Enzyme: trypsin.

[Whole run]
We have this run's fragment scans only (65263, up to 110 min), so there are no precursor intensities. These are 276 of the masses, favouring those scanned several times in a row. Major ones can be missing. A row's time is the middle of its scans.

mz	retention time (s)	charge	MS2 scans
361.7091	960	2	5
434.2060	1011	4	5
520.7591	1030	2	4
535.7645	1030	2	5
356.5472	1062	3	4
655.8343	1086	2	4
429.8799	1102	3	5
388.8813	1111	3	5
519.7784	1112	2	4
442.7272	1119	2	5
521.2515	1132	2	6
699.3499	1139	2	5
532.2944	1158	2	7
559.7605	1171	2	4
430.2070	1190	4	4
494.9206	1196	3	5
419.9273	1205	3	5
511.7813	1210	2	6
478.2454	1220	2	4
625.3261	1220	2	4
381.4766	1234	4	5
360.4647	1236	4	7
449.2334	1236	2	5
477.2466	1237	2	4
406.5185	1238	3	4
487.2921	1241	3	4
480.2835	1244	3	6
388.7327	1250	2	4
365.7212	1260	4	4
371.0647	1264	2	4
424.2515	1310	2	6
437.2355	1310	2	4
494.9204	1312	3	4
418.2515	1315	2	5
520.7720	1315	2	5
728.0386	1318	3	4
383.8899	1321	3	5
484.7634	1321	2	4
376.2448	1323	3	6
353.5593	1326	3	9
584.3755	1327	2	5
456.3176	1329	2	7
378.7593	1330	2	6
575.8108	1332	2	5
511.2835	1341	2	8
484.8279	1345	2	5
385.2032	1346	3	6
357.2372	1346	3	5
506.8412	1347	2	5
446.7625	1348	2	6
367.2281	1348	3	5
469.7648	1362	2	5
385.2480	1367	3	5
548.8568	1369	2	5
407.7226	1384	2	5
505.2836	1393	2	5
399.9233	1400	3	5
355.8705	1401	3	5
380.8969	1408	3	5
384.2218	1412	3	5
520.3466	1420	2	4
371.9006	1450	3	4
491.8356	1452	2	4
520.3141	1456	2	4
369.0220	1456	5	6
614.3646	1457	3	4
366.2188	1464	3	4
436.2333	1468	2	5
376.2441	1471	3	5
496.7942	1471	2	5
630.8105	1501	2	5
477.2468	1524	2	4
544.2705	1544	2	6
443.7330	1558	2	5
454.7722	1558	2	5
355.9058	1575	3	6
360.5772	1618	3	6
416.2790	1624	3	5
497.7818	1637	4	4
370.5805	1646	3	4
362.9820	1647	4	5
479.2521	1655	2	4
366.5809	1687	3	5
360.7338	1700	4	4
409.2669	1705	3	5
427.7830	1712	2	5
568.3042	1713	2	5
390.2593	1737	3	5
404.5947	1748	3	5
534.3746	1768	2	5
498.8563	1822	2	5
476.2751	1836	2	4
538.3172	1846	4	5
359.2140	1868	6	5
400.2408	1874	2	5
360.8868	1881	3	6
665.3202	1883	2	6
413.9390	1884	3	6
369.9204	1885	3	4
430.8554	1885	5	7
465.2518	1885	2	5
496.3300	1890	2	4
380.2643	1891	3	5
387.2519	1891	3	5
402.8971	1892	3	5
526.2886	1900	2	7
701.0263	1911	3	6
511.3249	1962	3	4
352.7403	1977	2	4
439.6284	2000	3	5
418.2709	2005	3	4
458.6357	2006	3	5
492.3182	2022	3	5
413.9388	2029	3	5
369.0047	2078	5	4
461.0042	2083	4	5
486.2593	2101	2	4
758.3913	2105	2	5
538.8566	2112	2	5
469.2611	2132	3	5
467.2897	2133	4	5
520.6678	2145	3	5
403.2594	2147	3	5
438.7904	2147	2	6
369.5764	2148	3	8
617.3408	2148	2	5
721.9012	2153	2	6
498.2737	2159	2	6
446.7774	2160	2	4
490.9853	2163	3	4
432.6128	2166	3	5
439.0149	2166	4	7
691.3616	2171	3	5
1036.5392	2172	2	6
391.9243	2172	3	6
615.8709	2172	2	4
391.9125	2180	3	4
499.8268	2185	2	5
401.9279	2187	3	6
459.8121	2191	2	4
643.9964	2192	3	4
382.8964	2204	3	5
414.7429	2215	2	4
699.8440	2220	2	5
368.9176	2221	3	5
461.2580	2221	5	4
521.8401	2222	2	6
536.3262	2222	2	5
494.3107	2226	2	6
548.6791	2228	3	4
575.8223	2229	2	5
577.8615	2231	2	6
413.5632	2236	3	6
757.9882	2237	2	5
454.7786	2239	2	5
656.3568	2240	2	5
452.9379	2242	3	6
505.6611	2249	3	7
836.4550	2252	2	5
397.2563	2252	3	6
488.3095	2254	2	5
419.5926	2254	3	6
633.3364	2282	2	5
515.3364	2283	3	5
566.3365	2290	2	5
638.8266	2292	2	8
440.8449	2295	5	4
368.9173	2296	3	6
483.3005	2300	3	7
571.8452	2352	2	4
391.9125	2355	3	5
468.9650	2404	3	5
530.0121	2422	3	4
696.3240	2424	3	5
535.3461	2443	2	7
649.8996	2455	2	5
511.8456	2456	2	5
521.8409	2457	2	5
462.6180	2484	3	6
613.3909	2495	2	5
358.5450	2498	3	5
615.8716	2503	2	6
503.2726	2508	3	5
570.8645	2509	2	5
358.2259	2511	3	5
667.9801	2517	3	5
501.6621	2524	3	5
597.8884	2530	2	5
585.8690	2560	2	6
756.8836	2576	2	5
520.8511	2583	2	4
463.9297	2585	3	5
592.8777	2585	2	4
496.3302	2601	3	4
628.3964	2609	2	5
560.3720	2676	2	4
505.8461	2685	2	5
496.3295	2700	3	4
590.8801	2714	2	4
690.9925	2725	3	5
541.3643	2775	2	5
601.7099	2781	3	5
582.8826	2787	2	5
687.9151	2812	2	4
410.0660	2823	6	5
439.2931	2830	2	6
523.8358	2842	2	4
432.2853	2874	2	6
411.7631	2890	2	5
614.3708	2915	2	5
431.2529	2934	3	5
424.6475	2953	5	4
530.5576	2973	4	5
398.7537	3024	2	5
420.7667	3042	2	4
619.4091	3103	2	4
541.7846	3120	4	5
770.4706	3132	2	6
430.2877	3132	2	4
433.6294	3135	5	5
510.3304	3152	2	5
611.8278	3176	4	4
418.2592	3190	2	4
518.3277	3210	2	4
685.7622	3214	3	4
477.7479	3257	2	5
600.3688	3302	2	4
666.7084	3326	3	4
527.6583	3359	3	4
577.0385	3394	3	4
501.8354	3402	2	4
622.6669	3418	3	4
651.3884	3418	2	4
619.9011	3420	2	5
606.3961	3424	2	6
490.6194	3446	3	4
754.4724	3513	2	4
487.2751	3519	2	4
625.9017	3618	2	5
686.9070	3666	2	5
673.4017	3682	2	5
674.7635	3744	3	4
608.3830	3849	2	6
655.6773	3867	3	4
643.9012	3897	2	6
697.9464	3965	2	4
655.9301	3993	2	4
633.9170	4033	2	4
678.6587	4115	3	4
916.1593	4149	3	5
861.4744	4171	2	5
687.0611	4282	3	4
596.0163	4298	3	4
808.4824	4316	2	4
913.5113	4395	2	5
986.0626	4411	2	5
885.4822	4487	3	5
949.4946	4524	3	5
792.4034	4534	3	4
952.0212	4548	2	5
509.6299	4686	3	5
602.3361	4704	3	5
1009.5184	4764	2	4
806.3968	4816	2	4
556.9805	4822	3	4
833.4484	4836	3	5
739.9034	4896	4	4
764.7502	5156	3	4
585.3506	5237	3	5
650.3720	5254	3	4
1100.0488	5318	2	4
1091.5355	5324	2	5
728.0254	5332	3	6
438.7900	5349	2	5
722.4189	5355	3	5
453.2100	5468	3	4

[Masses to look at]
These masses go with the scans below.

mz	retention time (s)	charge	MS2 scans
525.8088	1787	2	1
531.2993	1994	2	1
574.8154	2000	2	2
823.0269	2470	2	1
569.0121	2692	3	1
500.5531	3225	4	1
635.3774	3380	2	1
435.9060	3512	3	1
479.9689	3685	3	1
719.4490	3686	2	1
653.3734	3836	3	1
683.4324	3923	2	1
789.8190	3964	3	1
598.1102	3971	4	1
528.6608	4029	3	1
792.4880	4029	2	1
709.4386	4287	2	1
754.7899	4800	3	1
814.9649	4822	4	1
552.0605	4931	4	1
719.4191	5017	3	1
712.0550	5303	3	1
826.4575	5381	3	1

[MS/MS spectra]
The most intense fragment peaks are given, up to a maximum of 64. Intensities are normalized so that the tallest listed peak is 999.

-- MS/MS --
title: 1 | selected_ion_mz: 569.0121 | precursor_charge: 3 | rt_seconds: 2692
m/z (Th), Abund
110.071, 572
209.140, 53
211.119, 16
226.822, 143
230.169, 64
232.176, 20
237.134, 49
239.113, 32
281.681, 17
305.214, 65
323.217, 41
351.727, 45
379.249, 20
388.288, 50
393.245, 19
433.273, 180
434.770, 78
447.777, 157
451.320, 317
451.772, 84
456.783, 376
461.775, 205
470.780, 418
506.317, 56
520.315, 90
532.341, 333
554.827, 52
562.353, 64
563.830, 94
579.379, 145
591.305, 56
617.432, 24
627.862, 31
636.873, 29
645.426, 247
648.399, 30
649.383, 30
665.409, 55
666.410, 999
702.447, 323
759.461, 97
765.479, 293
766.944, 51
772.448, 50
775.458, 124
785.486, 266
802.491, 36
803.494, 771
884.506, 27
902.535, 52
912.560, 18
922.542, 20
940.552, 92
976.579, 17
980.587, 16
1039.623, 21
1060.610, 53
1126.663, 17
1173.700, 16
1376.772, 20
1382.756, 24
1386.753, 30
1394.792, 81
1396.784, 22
Peak annotations:
110.071,Imm-H
209.140,int. HV-CO
211.119,int. TH-CO
237.134,int. HV
239.113,int. TH
281.681,y2-NH3++
305.214,intact tag
433.273,b1+
451.320,y1+
451.772,y5++
461.775,b6-H2O++
470.780,b6++
520.315,b7++
532.341,b2+
554.827,b8-H2O++
562.353,y2-NH3+
563.830,b8++
579.379,y2+
617.432,a3+
627.862,b9++
645.426,b3+
648.399,y3-H2O+
649.383,y3-NH3+
666.410,y3+
702.447,b4+
765.479,y4+
785.486,b5-H2O+
803.494,b5+
902.535,y5+
912.560,a6+
922.542,b6-H2O+
940.552,b6+
1039.623,b7+
1060.610,y7+
1126.663,b8+
1173.700,y8+
Candidate sequences:
1. [TMTpro]-QVLGTHVSQK[TMTpro] [99%]

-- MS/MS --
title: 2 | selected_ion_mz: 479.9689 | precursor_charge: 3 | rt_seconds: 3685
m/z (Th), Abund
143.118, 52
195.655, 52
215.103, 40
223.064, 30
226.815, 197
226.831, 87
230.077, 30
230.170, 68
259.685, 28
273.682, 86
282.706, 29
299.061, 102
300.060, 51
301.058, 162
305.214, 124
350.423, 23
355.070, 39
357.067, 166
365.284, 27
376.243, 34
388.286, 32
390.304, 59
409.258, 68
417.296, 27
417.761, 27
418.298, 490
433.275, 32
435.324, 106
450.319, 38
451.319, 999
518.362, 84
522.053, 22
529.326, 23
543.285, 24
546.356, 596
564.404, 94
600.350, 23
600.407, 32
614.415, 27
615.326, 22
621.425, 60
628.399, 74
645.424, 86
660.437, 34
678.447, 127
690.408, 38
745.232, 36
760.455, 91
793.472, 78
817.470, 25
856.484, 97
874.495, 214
Peak annotations:
215.103,int. VD
230.077,int. DGG
282.706,y2++
305.214,intact tag
390.304,a1+
418.298,b1+
451.319,y1+
518.362,a2+
529.326,b2-NH3+
546.356,b2+
564.404,y2+
621.425,y3+
628.399,b3-NH3+
645.424,b3+
660.437,y4-H2O+
678.447,y4+
760.455,b4+
793.472,y5+
817.470,b5+
856.484,b6-H2O+
874.495,b6+
Candidate sequences:
1. [TMTpro]-LQVDGGLK[TMTpro] [99%]

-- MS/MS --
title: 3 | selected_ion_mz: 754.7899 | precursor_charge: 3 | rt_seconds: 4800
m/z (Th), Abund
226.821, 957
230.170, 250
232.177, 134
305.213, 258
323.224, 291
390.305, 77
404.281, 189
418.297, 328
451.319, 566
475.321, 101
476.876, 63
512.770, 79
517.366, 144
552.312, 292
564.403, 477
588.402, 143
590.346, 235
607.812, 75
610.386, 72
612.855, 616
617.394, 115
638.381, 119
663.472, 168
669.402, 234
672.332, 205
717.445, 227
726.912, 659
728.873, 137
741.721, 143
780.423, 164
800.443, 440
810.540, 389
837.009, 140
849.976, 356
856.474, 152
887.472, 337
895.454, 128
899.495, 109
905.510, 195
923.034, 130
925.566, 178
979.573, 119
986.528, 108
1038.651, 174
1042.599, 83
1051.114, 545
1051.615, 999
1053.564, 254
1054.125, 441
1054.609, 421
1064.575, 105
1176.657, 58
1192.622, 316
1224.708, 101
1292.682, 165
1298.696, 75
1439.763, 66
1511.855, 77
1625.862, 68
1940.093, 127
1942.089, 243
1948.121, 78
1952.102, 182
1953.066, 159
Peak annotations:
305.213,intact tag
390.305,a1+
418.297,b1+
451.319,y1+
475.321,b2+
564.403,y2+
590.346,b3+
612.855,b6++
663.472,y3+
669.402,b7++
726.912,b8++
800.443,b9++
810.540,y4+
837.009,y9++
849.976,b10++
923.034,y11++
925.566,y5+
1038.651,y6+
1224.708,b6+
Candidate sequences:
1. [TMTpro]-LGDK[TMTpro]SDIDFVLK[TMTpro] [99%]
Apparently also in the isolation window: [TMTpro]-VVNIASYQVSPNDVVSIR (3+), giving b3+ 617.394, y8+ 899.495, y9+ 986.528, b7+ 1051.615

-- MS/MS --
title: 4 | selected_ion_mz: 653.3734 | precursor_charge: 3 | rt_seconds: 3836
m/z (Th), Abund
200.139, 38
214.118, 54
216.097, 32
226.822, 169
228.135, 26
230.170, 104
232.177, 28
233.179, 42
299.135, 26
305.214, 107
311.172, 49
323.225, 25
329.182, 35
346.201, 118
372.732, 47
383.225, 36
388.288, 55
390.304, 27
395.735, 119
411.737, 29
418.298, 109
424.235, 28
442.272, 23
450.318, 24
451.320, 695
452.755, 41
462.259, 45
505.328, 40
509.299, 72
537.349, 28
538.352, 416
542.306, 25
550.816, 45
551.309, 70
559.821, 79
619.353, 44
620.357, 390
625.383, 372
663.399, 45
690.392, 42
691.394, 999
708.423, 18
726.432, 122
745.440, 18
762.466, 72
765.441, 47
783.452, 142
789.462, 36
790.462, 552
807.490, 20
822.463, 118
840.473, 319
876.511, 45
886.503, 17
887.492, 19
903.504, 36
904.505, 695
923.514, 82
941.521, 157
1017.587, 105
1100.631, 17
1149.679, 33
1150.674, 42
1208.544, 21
Peak annotations:
200.139,int. NL-CO
214.118,int. VN
216.097,int. TGG
228.135,int. NL
305.214,intact tag
311.172,int. NLT-H2O
329.182,int. NLT
383.225,y5-H2O++
390.304,a1+
411.737,y6-H2O++
418.298,b1+
451.320,y1+
462.259,y7-H2O++
505.328,b2+
538.352,y2+
620.357,b3+
625.383,y3+
663.399,a4+
691.394,b4+
708.423,y4-H2O+
726.432,y4+
762.466,a5+
765.441,y5-H2O+
783.452,y5+
790.462,b5+
822.463,y6-H2O+
840.473,y6+
876.511,a6+
886.503,b6-H2O+
904.505,b6+
923.514,y7-H2O+
941.521,y7+
1017.587,b7+
1100.631,b8-H2O+
Candidate sequences:
1. [TMTpro]-LSDAVNLTGGTSSK[TMTpro] [99%]

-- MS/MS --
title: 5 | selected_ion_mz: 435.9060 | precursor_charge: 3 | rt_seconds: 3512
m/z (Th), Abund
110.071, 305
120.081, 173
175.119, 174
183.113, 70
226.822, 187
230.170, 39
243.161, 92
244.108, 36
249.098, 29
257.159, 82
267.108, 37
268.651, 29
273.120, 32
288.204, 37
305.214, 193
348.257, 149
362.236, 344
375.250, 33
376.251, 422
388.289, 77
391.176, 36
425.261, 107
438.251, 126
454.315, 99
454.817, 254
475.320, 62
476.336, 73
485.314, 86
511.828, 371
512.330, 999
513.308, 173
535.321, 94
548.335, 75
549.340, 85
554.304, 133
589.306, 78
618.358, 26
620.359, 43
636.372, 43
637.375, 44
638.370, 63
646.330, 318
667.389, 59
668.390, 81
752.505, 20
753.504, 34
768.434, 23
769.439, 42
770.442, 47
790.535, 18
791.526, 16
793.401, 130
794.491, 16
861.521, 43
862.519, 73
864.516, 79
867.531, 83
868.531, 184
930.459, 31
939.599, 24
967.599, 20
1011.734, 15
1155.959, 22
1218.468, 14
Peak annotations:
110.071,Imm-H
120.081,Imm-F
175.119,y1+
257.159,b2++
273.120,y2-NH3+
305.214,intact tag
348.257,a1+
376.251,b1+
391.176,int. FGW
485.314,a2+
513.308,b2+
589.306,y4+
646.330,y5+
793.401,y6+
930.459,y7+
Candidate sequences:
1. [TMTpro]-AHFGWIDR [98%]
Apparently also in the isolation window: [TMTpro]-MVTLEHLR (3+), giving y2+ 288.204, y3+ 425.261, b2+ 535.321, y4+ 554.304, b3+ 636.372, y5+ 667.389, y6+ 768.434

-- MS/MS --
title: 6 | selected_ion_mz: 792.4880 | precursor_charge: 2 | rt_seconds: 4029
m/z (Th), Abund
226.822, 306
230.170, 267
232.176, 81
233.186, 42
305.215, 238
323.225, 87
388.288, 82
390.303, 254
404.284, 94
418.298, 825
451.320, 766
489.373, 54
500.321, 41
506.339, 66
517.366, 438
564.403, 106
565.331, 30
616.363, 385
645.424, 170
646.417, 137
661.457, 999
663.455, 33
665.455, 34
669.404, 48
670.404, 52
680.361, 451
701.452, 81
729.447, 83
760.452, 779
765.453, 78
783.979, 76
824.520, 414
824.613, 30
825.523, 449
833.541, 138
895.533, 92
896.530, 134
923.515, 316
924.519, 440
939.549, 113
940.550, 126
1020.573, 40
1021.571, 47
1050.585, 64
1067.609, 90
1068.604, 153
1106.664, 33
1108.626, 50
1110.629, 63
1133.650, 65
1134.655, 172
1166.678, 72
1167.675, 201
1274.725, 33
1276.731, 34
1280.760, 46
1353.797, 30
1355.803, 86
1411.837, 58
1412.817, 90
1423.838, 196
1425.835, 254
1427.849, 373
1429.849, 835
Peak annotations:
305.215,intact tag
390.303,a1+
418.298,b1+
451.320,y1+
489.373,a2+
517.366,b2+
564.403,y2+
645.424,b3+
661.457,y3+
760.452,b4+
783.979,precursor-NH3++
824.520,y4+
923.515,b5+
939.549,y5+
940.550,y5+ isotope
1020.573,b6+
1021.571,b6+ isotope
1050.585,y6-NH3+
1067.609,y6+
1133.650,b7+
1166.678,y7+
Candidate sequences:
1. [TMTpro]-LVQDYPIK[TMTpro] [99%]

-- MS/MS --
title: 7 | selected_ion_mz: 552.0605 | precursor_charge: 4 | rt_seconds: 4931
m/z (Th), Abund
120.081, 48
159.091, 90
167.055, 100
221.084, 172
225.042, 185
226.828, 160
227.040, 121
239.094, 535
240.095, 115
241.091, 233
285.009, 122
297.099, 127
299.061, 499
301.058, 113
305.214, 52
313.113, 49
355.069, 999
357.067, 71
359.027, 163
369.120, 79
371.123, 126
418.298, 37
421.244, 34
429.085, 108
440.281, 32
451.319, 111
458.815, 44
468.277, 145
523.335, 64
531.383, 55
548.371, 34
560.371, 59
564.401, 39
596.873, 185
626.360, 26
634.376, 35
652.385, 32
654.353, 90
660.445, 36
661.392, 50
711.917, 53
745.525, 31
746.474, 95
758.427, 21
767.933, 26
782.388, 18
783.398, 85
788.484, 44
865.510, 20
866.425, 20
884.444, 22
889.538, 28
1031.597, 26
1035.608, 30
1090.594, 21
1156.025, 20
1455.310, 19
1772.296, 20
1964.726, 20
Peak annotations:
120.081,Imm-F
159.091,Imm-W
305.214,intact tag
440.281,a1+
451.319,y1+
458.815,y5++
468.277,b1+
523.335,y6++
548.371,y2+
596.873,y7++
626.360,a2+
652.385,y8-H2O++
654.353,b2+
661.392,y8++
711.917,y9++
767.933,y10-NH3++
783.398,b3+
866.425,b4-H2O+
884.444,b4+
Candidate sequences:
1. [TMTpro]-YWETEFEVLRPK[TMTpro] [99%]

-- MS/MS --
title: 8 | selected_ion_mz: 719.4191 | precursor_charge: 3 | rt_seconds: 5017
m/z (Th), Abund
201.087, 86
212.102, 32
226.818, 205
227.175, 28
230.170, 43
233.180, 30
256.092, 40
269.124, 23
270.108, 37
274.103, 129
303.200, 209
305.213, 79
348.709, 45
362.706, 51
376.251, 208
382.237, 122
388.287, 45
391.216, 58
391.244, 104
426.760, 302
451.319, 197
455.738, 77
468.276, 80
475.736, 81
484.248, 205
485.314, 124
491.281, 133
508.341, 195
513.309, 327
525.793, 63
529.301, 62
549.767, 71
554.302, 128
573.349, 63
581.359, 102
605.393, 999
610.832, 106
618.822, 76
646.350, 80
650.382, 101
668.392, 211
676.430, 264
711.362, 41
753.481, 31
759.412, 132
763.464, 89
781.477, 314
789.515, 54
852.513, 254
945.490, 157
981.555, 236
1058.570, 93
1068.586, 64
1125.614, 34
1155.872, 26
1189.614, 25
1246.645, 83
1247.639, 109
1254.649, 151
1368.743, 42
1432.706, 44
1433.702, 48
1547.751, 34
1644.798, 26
Peak annotations:
201.087,int. AE
227.175,int. LL
256.092,int. ESG-H2O
274.103,int. ESG
303.200,y3++
305.213,intact tag
451.319,y1+
468.276,b1+
508.341,y2+
581.359,b2+
605.393,y3+
650.382,b3-H2O+
668.392,b3+
676.430,y4+
753.481,a4+
763.464,b4-H2O+
781.477,b4+
789.515,y5+
852.513,b5+
981.555,b6+
1068.586,b7+
1125.614,b8+
1254.649,b9+
Candidate sequences:
1. [TMTpro]-YLSIAESGELLAPGK[TMTpro] [99%]

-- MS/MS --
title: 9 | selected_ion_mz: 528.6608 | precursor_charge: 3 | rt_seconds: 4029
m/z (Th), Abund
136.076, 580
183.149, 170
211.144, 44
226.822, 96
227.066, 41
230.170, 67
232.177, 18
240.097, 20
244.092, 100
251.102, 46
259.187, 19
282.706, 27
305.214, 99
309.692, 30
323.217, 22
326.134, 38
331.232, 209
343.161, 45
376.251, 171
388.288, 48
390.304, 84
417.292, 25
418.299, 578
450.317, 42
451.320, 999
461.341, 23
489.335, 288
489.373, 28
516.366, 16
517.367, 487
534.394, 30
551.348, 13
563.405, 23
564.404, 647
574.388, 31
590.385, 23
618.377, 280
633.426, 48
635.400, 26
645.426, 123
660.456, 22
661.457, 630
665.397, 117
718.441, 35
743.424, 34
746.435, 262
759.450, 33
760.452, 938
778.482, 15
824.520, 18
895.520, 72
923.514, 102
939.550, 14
Same neutral mass as scan 6, at another charge and at about the same time. Recurring here: that scan's b3+, b4+, b5+, y1+, y2+, y3+, y4+ and y5+.
Peak annotations:
136.076,Imm-Y
183.149,int. PI-CO
211.144,int. PI
244.092,int. QD
282.706,y2++
305.214,intact tag
331.232,y3++
343.161,int. VQD
390.304,a1+
418.299,b1+
451.320,y1+
489.373,a2+
517.367,b2+
564.404,y2+
645.426,b3+
661.457,y3+
743.424,b4-NH3+
760.452,b4+
824.520,y4+
895.520,a5+
923.514,b5+
939.550,y5+
Candidate sequences:
1. [TMTpro]-LVQDYPIK[TMTpro] [99%]

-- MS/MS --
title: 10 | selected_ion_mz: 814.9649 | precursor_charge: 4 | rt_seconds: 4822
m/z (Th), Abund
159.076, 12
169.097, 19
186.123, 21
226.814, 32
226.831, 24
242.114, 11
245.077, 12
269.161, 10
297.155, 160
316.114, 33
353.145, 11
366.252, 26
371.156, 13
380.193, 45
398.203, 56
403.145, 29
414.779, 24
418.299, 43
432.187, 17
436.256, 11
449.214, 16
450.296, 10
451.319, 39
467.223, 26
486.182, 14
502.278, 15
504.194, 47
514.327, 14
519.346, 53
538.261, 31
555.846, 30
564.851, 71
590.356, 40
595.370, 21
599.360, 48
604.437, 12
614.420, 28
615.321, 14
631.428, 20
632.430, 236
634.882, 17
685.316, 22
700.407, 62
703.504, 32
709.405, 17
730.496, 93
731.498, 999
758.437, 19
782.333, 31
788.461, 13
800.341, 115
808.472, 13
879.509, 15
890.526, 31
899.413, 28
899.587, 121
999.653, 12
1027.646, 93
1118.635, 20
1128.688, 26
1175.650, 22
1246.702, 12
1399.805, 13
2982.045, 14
Peak annotations:
418.299,b1+
451.319,y1+
700.407,b7++
788.461,b9-H2O++
890.526,y5+
1175.650,b17-NH3++
1399.805,b7+
Candidate sequences:
1. [TMTpro]-LK[TMTpro]EYN[Deamidated]AAPPLQGFGISAPDQVK[TMTpro] [55%]
2. another sequence or form [45%]

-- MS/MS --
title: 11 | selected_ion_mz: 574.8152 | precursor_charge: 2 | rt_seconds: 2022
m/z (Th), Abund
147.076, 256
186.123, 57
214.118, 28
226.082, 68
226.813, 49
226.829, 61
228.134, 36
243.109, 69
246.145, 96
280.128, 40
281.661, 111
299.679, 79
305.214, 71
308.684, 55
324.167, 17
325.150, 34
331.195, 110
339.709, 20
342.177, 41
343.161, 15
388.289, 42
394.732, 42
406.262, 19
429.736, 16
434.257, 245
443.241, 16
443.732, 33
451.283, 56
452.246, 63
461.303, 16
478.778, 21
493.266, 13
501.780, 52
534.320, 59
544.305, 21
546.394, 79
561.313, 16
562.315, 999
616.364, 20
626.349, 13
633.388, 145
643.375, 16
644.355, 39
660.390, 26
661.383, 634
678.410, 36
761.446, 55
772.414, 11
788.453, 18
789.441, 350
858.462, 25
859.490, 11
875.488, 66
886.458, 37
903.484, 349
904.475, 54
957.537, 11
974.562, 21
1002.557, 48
Peak annotations:
147.076,y1+
186.123,int. NV-CO
214.118,int. NV
228.134,y2-H2O+
243.109,int. QN
246.145,y2+
305.214,intact tag
342.177,y3-H2O+
343.161,y3-NH3+
406.262,a1+
434.257,b1+
534.320,a2+
544.305,b2-H2O+
562.315,b2+
633.388,a3+
643.375,b3-H2O+
644.355,b3-NH3+
661.383,b3+
761.446,a4+
772.414,b4-NH3+
789.441,b4+
875.488,a5+
886.458,b5-NH3+
903.484,b5+
974.562,a6+
1002.557,b6+
Candidate sequences:
1. [TMTpro]-EQVQNVQ [99%]

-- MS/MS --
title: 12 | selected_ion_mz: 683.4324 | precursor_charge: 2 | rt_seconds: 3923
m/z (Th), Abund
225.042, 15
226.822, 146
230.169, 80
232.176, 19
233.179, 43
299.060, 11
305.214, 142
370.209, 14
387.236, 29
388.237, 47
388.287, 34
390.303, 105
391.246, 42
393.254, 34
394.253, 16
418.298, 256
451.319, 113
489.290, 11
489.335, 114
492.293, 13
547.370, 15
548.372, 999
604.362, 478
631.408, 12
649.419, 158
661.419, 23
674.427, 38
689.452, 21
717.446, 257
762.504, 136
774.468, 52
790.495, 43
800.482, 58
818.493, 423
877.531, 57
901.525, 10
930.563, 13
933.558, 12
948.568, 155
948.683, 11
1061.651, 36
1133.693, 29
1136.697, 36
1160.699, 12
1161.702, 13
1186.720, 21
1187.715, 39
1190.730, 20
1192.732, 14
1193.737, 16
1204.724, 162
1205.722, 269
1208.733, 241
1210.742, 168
Peak annotations:
305.214,intact tag
390.303,a1+
418.298,b1+
451.319,y1+
489.335,b2+
548.372,y2+
604.362,b3+
631.408,y3-H2O+
649.419,y3+
674.427,precursor-H2O++
689.452,a4+
717.446,b4+
762.504,y4+
790.495,a5+
800.482,b5-H2O+
818.493,b5+
877.531,y5+
930.563,y6-H2O+
948.568,y6+
Candidate sequences:
1. [TMTpro]-LADLTPK[TMTpro] [95%]

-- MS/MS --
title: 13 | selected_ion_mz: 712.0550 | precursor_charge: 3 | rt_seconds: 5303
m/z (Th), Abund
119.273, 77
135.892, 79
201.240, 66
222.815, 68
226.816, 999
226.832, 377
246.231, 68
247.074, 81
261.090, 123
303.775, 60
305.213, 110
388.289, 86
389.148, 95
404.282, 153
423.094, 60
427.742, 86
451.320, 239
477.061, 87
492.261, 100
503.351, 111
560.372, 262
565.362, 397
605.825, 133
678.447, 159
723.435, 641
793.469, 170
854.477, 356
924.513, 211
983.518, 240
Peak annotations:
247.074,int. MD
261.090,int. ME
305.213,intact tag
389.148,int. MEQ
404.282,b1+
451.320,y1+
503.351,b2+
560.372,b3+
565.362,y2+
678.447,y3+
723.435,b4+
793.469,y4+
854.477,b5+
924.513,y5+
983.518,b6+
Candidate sequences:
1. [TMTpro]-VVGYMEQVMDLNK[TMTpro] [99%]

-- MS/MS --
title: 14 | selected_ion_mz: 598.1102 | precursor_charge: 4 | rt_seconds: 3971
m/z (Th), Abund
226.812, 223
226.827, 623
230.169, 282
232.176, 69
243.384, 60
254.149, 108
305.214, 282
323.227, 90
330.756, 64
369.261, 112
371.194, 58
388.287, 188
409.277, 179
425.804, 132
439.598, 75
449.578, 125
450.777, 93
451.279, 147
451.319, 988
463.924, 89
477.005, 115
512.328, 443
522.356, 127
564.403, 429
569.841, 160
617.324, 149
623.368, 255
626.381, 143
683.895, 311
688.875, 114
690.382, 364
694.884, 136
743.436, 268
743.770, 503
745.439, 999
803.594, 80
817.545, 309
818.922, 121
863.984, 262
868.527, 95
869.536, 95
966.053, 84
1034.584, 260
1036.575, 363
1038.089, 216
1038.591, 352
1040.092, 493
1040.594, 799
Peak annotations:
254.149,int. PGV
305.214,intact tag
369.261,b1++
409.277,y5++
425.804,b2++
451.319,y1+
564.403,y2+
569.841,y8++
626.381,b6++
694.884,b7++
817.545,y5+
863.984,b11++
Candidate sequences:
1. [TMTpro]-K[TMTpro]ITQGDDLAPGVLK[TMTpro] + a sodium ion in place of a proton (+21.982 Da) (site open) [90%]

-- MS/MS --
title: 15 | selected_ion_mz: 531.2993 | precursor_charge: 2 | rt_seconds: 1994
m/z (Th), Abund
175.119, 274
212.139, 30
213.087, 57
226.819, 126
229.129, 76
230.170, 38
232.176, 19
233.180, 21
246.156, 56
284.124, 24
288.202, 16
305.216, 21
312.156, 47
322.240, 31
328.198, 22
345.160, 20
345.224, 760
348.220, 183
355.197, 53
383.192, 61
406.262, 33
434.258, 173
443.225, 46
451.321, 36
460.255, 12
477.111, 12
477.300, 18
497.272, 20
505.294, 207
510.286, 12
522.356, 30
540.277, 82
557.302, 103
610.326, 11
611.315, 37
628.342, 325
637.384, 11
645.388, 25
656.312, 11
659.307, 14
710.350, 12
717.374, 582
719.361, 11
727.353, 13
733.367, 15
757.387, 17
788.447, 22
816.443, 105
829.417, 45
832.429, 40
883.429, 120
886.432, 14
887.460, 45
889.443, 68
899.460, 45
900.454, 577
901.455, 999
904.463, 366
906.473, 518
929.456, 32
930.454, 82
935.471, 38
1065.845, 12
Peak annotations:
175.119,y1+
213.087,int. PD
229.129,y2-NH3+
246.156,y2+
284.124,int. APD
305.216,intact tag
312.156,int. PDV
328.198,y3-NH3+
345.224,y3+
383.192,int. APDV
406.262,a1+
434.258,b1+
443.225,y4-NH3+
460.255,y4+
477.300,a2+
505.294,b2+
540.277,y5-NH3+
557.302,y5+
610.326,y6-H2O+
611.315,y6-NH3+
628.342,y6+
717.374,b4+
788.447,a5+
816.443,b5+
Candidate sequences:
1. [TMTpro]-EAPDVAR [99%]

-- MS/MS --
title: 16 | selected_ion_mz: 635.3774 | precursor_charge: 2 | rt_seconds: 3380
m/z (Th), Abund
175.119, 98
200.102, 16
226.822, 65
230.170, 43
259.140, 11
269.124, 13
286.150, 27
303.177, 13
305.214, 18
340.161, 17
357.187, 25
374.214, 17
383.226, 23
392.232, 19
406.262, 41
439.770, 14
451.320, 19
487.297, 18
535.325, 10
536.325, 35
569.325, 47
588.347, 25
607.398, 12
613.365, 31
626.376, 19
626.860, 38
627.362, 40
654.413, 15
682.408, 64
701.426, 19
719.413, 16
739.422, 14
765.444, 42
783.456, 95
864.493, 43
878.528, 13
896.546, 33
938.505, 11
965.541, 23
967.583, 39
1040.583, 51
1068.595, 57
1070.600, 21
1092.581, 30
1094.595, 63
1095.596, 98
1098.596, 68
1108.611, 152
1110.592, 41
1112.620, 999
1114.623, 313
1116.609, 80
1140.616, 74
Peak annotations:
175.119,y1+
286.150,y2-NH3+
303.177,y2+
305.214,intact tag
357.187,y3-NH3+
374.214,y3+
406.262,b1+
487.297,y4+
569.325,b2+
588.347,y5+
626.376,precursor-H2O++
626.860,precursor-NH3++
627.362,precursor-NH3++ isotope
654.413,a3+
682.408,b3+
701.426,y6+
765.444,b4-H2O+
783.456,b4+
864.493,y7+
878.528,b5-H2O+
896.546,b5+
967.583,b6+
Candidate sequences:
1. [TMTpro]-TYITLAQR [99%]

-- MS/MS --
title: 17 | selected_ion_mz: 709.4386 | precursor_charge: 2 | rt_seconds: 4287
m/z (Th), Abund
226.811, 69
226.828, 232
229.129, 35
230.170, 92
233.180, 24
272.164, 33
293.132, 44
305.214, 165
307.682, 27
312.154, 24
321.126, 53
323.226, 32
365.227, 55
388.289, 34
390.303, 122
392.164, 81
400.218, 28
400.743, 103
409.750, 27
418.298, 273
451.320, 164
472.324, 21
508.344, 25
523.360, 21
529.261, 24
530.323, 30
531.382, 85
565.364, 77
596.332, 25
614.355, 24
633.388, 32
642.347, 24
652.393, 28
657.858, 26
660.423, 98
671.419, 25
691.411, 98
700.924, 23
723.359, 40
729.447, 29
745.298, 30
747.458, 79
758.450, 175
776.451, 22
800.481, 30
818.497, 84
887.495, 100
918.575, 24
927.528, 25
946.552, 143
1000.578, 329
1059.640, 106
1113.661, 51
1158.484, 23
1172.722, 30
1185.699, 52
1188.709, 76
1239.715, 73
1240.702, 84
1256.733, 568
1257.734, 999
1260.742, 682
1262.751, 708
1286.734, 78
Peak annotations:
229.129,y2-NH3+
305.214,intact tag
390.303,a1+
400.218,int. SAQL
418.298,b1+
472.324,y4+
531.382,b2+
660.423,b3+
671.419,y6+
700.924,precursor-NH3++
729.447,b4-H2O+
747.458,b4+
758.450,y7+
800.481,b5-H2O+
818.497,b5+
887.495,y8+
946.552,b6+
1000.578,y9+
1059.640,b7+
1172.722,b8+
Candidate sequences:
1. [TMTpro]-IIESAQLIAR [99%]

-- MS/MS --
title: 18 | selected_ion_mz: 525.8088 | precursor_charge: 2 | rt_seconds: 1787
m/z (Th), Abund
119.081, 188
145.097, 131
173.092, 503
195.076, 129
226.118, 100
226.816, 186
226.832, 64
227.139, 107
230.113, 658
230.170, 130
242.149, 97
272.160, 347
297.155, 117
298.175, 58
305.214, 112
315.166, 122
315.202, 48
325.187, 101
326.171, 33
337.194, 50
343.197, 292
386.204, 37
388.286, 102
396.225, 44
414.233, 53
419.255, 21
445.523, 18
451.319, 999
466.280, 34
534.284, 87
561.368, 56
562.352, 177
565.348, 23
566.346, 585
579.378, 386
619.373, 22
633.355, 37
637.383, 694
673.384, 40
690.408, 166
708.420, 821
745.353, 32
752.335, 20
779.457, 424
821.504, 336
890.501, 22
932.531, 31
Peak annotations:
145.097,a2+
173.092,b2+
242.149,int. AVA
272.160,b3+
305.214,intact tag
315.202,a4+
325.187,b4-H2O+
343.197,b4+
396.225,b5-H2O+
414.233,b5+
451.319,y1+
466.280,y7-H2O++
566.346,y2+
619.373,y3-H2O+
637.383,y3+
690.408,y4-H2O+
708.420,y4+
779.457,y5+
932.531,y7-NH3+
Candidate sequences:
1. TAVAAADK[TMTpro] [99%]

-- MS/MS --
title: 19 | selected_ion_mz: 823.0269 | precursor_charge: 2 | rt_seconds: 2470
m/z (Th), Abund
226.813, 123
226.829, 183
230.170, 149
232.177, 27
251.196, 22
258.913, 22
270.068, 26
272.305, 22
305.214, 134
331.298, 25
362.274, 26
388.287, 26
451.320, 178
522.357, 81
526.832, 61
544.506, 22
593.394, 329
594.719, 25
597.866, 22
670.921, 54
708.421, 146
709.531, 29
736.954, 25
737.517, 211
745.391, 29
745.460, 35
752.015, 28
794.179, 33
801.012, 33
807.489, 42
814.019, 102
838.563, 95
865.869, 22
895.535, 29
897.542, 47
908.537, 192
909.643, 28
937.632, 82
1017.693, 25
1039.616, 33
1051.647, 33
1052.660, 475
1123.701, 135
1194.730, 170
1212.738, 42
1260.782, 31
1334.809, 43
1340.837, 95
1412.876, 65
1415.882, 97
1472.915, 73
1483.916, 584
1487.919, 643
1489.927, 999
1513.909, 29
Peak annotations:
305.214,intact tag
451.320,y1+
522.357,y2+
526.832,b4++
593.394,y3+
597.866,b6++
708.421,y4+
737.517,b1+
807.489,y5+
814.019,precursor-H2O++
838.563,b2+
908.537,y6+
909.643,a3+
937.632,b3+
1052.660,b4+
1123.701,b5+
1194.730,b6+
Candidate sequences:
1. [TMTpro]-K[TMTpro]TVDAAK[TMTpro] [99%]

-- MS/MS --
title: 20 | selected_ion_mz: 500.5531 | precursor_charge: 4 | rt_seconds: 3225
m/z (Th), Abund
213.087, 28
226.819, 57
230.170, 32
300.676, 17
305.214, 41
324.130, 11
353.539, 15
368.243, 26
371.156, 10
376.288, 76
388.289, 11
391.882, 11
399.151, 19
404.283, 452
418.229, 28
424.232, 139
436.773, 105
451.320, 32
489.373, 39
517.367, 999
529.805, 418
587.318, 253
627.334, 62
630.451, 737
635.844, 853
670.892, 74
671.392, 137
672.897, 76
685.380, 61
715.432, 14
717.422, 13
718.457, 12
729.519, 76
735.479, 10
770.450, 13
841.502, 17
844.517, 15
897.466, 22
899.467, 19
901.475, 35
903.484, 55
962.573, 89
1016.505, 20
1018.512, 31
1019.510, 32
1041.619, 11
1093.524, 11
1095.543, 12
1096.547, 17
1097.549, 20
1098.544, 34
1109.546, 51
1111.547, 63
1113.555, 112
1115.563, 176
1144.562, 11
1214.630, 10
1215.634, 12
Peak annotations:
213.087,int. PD
305.214,intact tag
324.130,int. GEH
353.539,y7+++
368.243,y4++
376.288,a1+
391.882,y8+++
399.151,int. PDGE
404.283,b1+
424.232,y9+++
436.773,y5++
489.373,a2+
517.367,b2+
529.805,y7++
587.318,y8++
627.334,y9-NH3++
630.451,b3+
635.844,y9++
685.380,y10++
718.457,y4-NH3+
729.519,b4+
735.479,y4+
Candidate sequences:
1. [TMTpro]-VIIVPDGEHAGK[TMTpro]R [99%]

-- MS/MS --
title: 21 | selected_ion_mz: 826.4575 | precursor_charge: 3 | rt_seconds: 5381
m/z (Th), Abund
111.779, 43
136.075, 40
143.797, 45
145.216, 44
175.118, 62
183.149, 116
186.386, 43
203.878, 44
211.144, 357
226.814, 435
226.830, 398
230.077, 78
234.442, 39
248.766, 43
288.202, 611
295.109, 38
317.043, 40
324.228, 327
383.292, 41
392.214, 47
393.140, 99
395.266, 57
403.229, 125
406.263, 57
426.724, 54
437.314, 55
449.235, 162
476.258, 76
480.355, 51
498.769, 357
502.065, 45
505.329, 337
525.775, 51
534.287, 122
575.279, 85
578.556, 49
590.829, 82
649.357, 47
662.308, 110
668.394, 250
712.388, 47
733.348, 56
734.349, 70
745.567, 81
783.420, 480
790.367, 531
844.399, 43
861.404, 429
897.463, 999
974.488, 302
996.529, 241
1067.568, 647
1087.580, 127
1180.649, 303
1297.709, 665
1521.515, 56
Peak annotations:
136.075,Imm-Y
175.118,y1+
183.149,int. IP-CO
211.144,int. IP
230.077,int. DN
288.202,y2+
324.228,int. IPL
393.140,int. YDN
395.266,int. AIPL
403.229,y3+
406.263,b1+
437.314,int. IPLI
505.329,b2+
575.279,y5+
649.357,y13++
662.308,y6+
668.394,b3+
733.348,y7+
783.420,b4+
790.367,y8+
861.404,y9+
897.463,b5+
974.488,y10+
996.529,b6+
1067.568,b7+
1087.580,y11+
1180.649,b8+
1297.709,y13+
Candidate sequences:
1. [TMTpro]-TVYDNVAIPLIIAGASGDDIR [99%]

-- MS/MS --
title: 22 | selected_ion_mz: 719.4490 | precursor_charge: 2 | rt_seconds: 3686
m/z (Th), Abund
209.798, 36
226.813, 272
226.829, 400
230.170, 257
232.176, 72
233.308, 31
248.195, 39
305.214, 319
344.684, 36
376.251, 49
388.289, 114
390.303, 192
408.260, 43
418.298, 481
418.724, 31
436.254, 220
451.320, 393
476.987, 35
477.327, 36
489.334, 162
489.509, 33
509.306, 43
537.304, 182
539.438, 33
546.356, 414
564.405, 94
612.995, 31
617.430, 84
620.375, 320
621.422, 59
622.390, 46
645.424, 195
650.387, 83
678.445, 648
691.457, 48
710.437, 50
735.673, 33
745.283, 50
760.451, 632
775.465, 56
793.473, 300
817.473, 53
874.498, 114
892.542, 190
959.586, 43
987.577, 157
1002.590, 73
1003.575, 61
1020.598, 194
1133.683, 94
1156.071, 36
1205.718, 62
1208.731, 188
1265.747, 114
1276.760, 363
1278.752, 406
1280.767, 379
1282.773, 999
Same neutral mass as scan 2, in a different charge state and at about the same time. The peaks in common include scan 2's b4+, b5+, b6+, y1+, y2+, y3+, y4+ and y5+.
Peak annotations:
305.214,intact tag
390.303,a1+
418.298,b1+
451.320,y1+
546.356,b2+
564.405,y2+
617.430,a3+
621.422,y3+
645.424,b3+
678.445,y4+
710.437,precursor-H2O++
760.451,b4+
775.465,y5-H2O+
793.473,y5+
817.473,b5+
874.498,b6+
892.542,y6+
959.586,a7+
987.577,b7+
1002.590,y7-H2O+
1003.575,y7-NH3+
1020.598,y7+
Candidate sequences:
1. [TMTpro]-LQVDGGLK[TMTpro] [99%]

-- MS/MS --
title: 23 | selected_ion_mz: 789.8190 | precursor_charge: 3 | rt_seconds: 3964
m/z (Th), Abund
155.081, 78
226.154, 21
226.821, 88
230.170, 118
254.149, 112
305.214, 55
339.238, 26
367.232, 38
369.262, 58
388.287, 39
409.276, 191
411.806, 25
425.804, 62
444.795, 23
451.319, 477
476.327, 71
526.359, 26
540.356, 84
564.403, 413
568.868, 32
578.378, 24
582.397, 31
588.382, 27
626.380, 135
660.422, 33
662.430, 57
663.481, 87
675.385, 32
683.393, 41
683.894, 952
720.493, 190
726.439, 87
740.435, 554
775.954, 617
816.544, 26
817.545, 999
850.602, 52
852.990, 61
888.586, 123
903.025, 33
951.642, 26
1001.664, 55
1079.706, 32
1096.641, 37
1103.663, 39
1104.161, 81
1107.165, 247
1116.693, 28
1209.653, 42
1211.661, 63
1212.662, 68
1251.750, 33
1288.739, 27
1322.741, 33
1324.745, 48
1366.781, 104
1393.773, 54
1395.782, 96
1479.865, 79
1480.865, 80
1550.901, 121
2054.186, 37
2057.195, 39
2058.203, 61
Compared with scan 14, this peptide measures about 21.98 Da lighter. The peaks in common include that scan's b1++, b2++, b6++, y1+, y2+, y5+ and y5++. Shifted by that mass, divided by the ion's charge: scan 14's b7++ to 683.894, b11++ to 852.990.
Peak annotations:
155.081,int. PG
254.149,int. PGV
305.214,intact tag
367.232,int. PGVL
369.262,b1++
409.276,y5++
425.804,b2++
444.795,y6++
451.319,y1+
476.327,b3++
540.356,b4++
564.403,y2+
568.868,b5++
626.380,b6++
675.385,b7-NH3++
683.894,b7++
720.493,y4+
740.435,b8++
775.954,b9++
817.545,y5+
850.602,b2+
852.990,b11++
888.586,y6+
951.642,b3+
1001.664,y7+
1079.706,b4+
1116.693,y8+
1251.750,b6+
1288.739,y10+
1366.781,b7+
1479.865,b8+
1480.865,b8+ isotope
1550.901,b9+
Candidate sequences:
1. [TMTpro]-K[TMTpro]ITQGDDLAPGVLK[TMTpro] [99%]

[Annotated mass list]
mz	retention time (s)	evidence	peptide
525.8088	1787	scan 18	TAVAAADK[TMTpro]
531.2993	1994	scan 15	[TMTpro]-EAPDVAR
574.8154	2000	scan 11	[TMTpro]-EQVQNVQ
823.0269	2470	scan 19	[TMTpro]-K[TMTpro]TVDAAK[TMTpro]
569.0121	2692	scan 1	[TMTpro]-QVLGTHVSQK[TMTpro]
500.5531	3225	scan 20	[TMTpro]-VIIVPDGEHAGK[TMTpro]R
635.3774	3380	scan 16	[TMTpro]-TYITLAQR
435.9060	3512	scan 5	[TMTpro]-AHFGWIDR
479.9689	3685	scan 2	[TMTpro]-LQVDGGLK[TMTpro]
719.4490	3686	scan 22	[TMTpro]-LQVDGGLK[TMTpro]
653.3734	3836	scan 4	[TMTpro]-LSDAVNLTGGTSSK[TMTpro]
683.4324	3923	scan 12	[TMTpro]-LADLTPK[TMTpro]
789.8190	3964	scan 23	[TMTpro]-K[TMTpro]ITQGDDLAPGVLK[TMTpro]
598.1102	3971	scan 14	[TMTpro]-K[TMTpro]ITQGDDLAPGVLK[TMTpro] and a sodium ion in place of a proton (+21.982 Da), position not fixed by the fragments
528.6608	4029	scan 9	[TMTpro]-LVQDYPIK[TMTpro]
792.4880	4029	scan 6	[TMTpro]-LVQDYPIK[TMTpro]
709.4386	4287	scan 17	[TMTpro]-IIESAQLIAR
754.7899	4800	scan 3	[TMTpro]-LGDK[TMTpro]SDIDFVLK[TMTpro]
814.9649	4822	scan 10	[TMTpro]-LK[TMTpro]EYN[Deamidated]AAPPLQGFGISAPDQVK[TMTpro] (uncertain)
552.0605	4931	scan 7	[TMTpro]-YWETEFEVLRPK[TMTpro]
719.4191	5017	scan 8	[TMTpro]-YLSIAESGELLAPGK[TMTpro]
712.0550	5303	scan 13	[TMTpro]-VVGYMEQVMDLNK[TMTpro]
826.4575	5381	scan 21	[TMTpro]-TVYDNVAIPLIIAGASGDDIR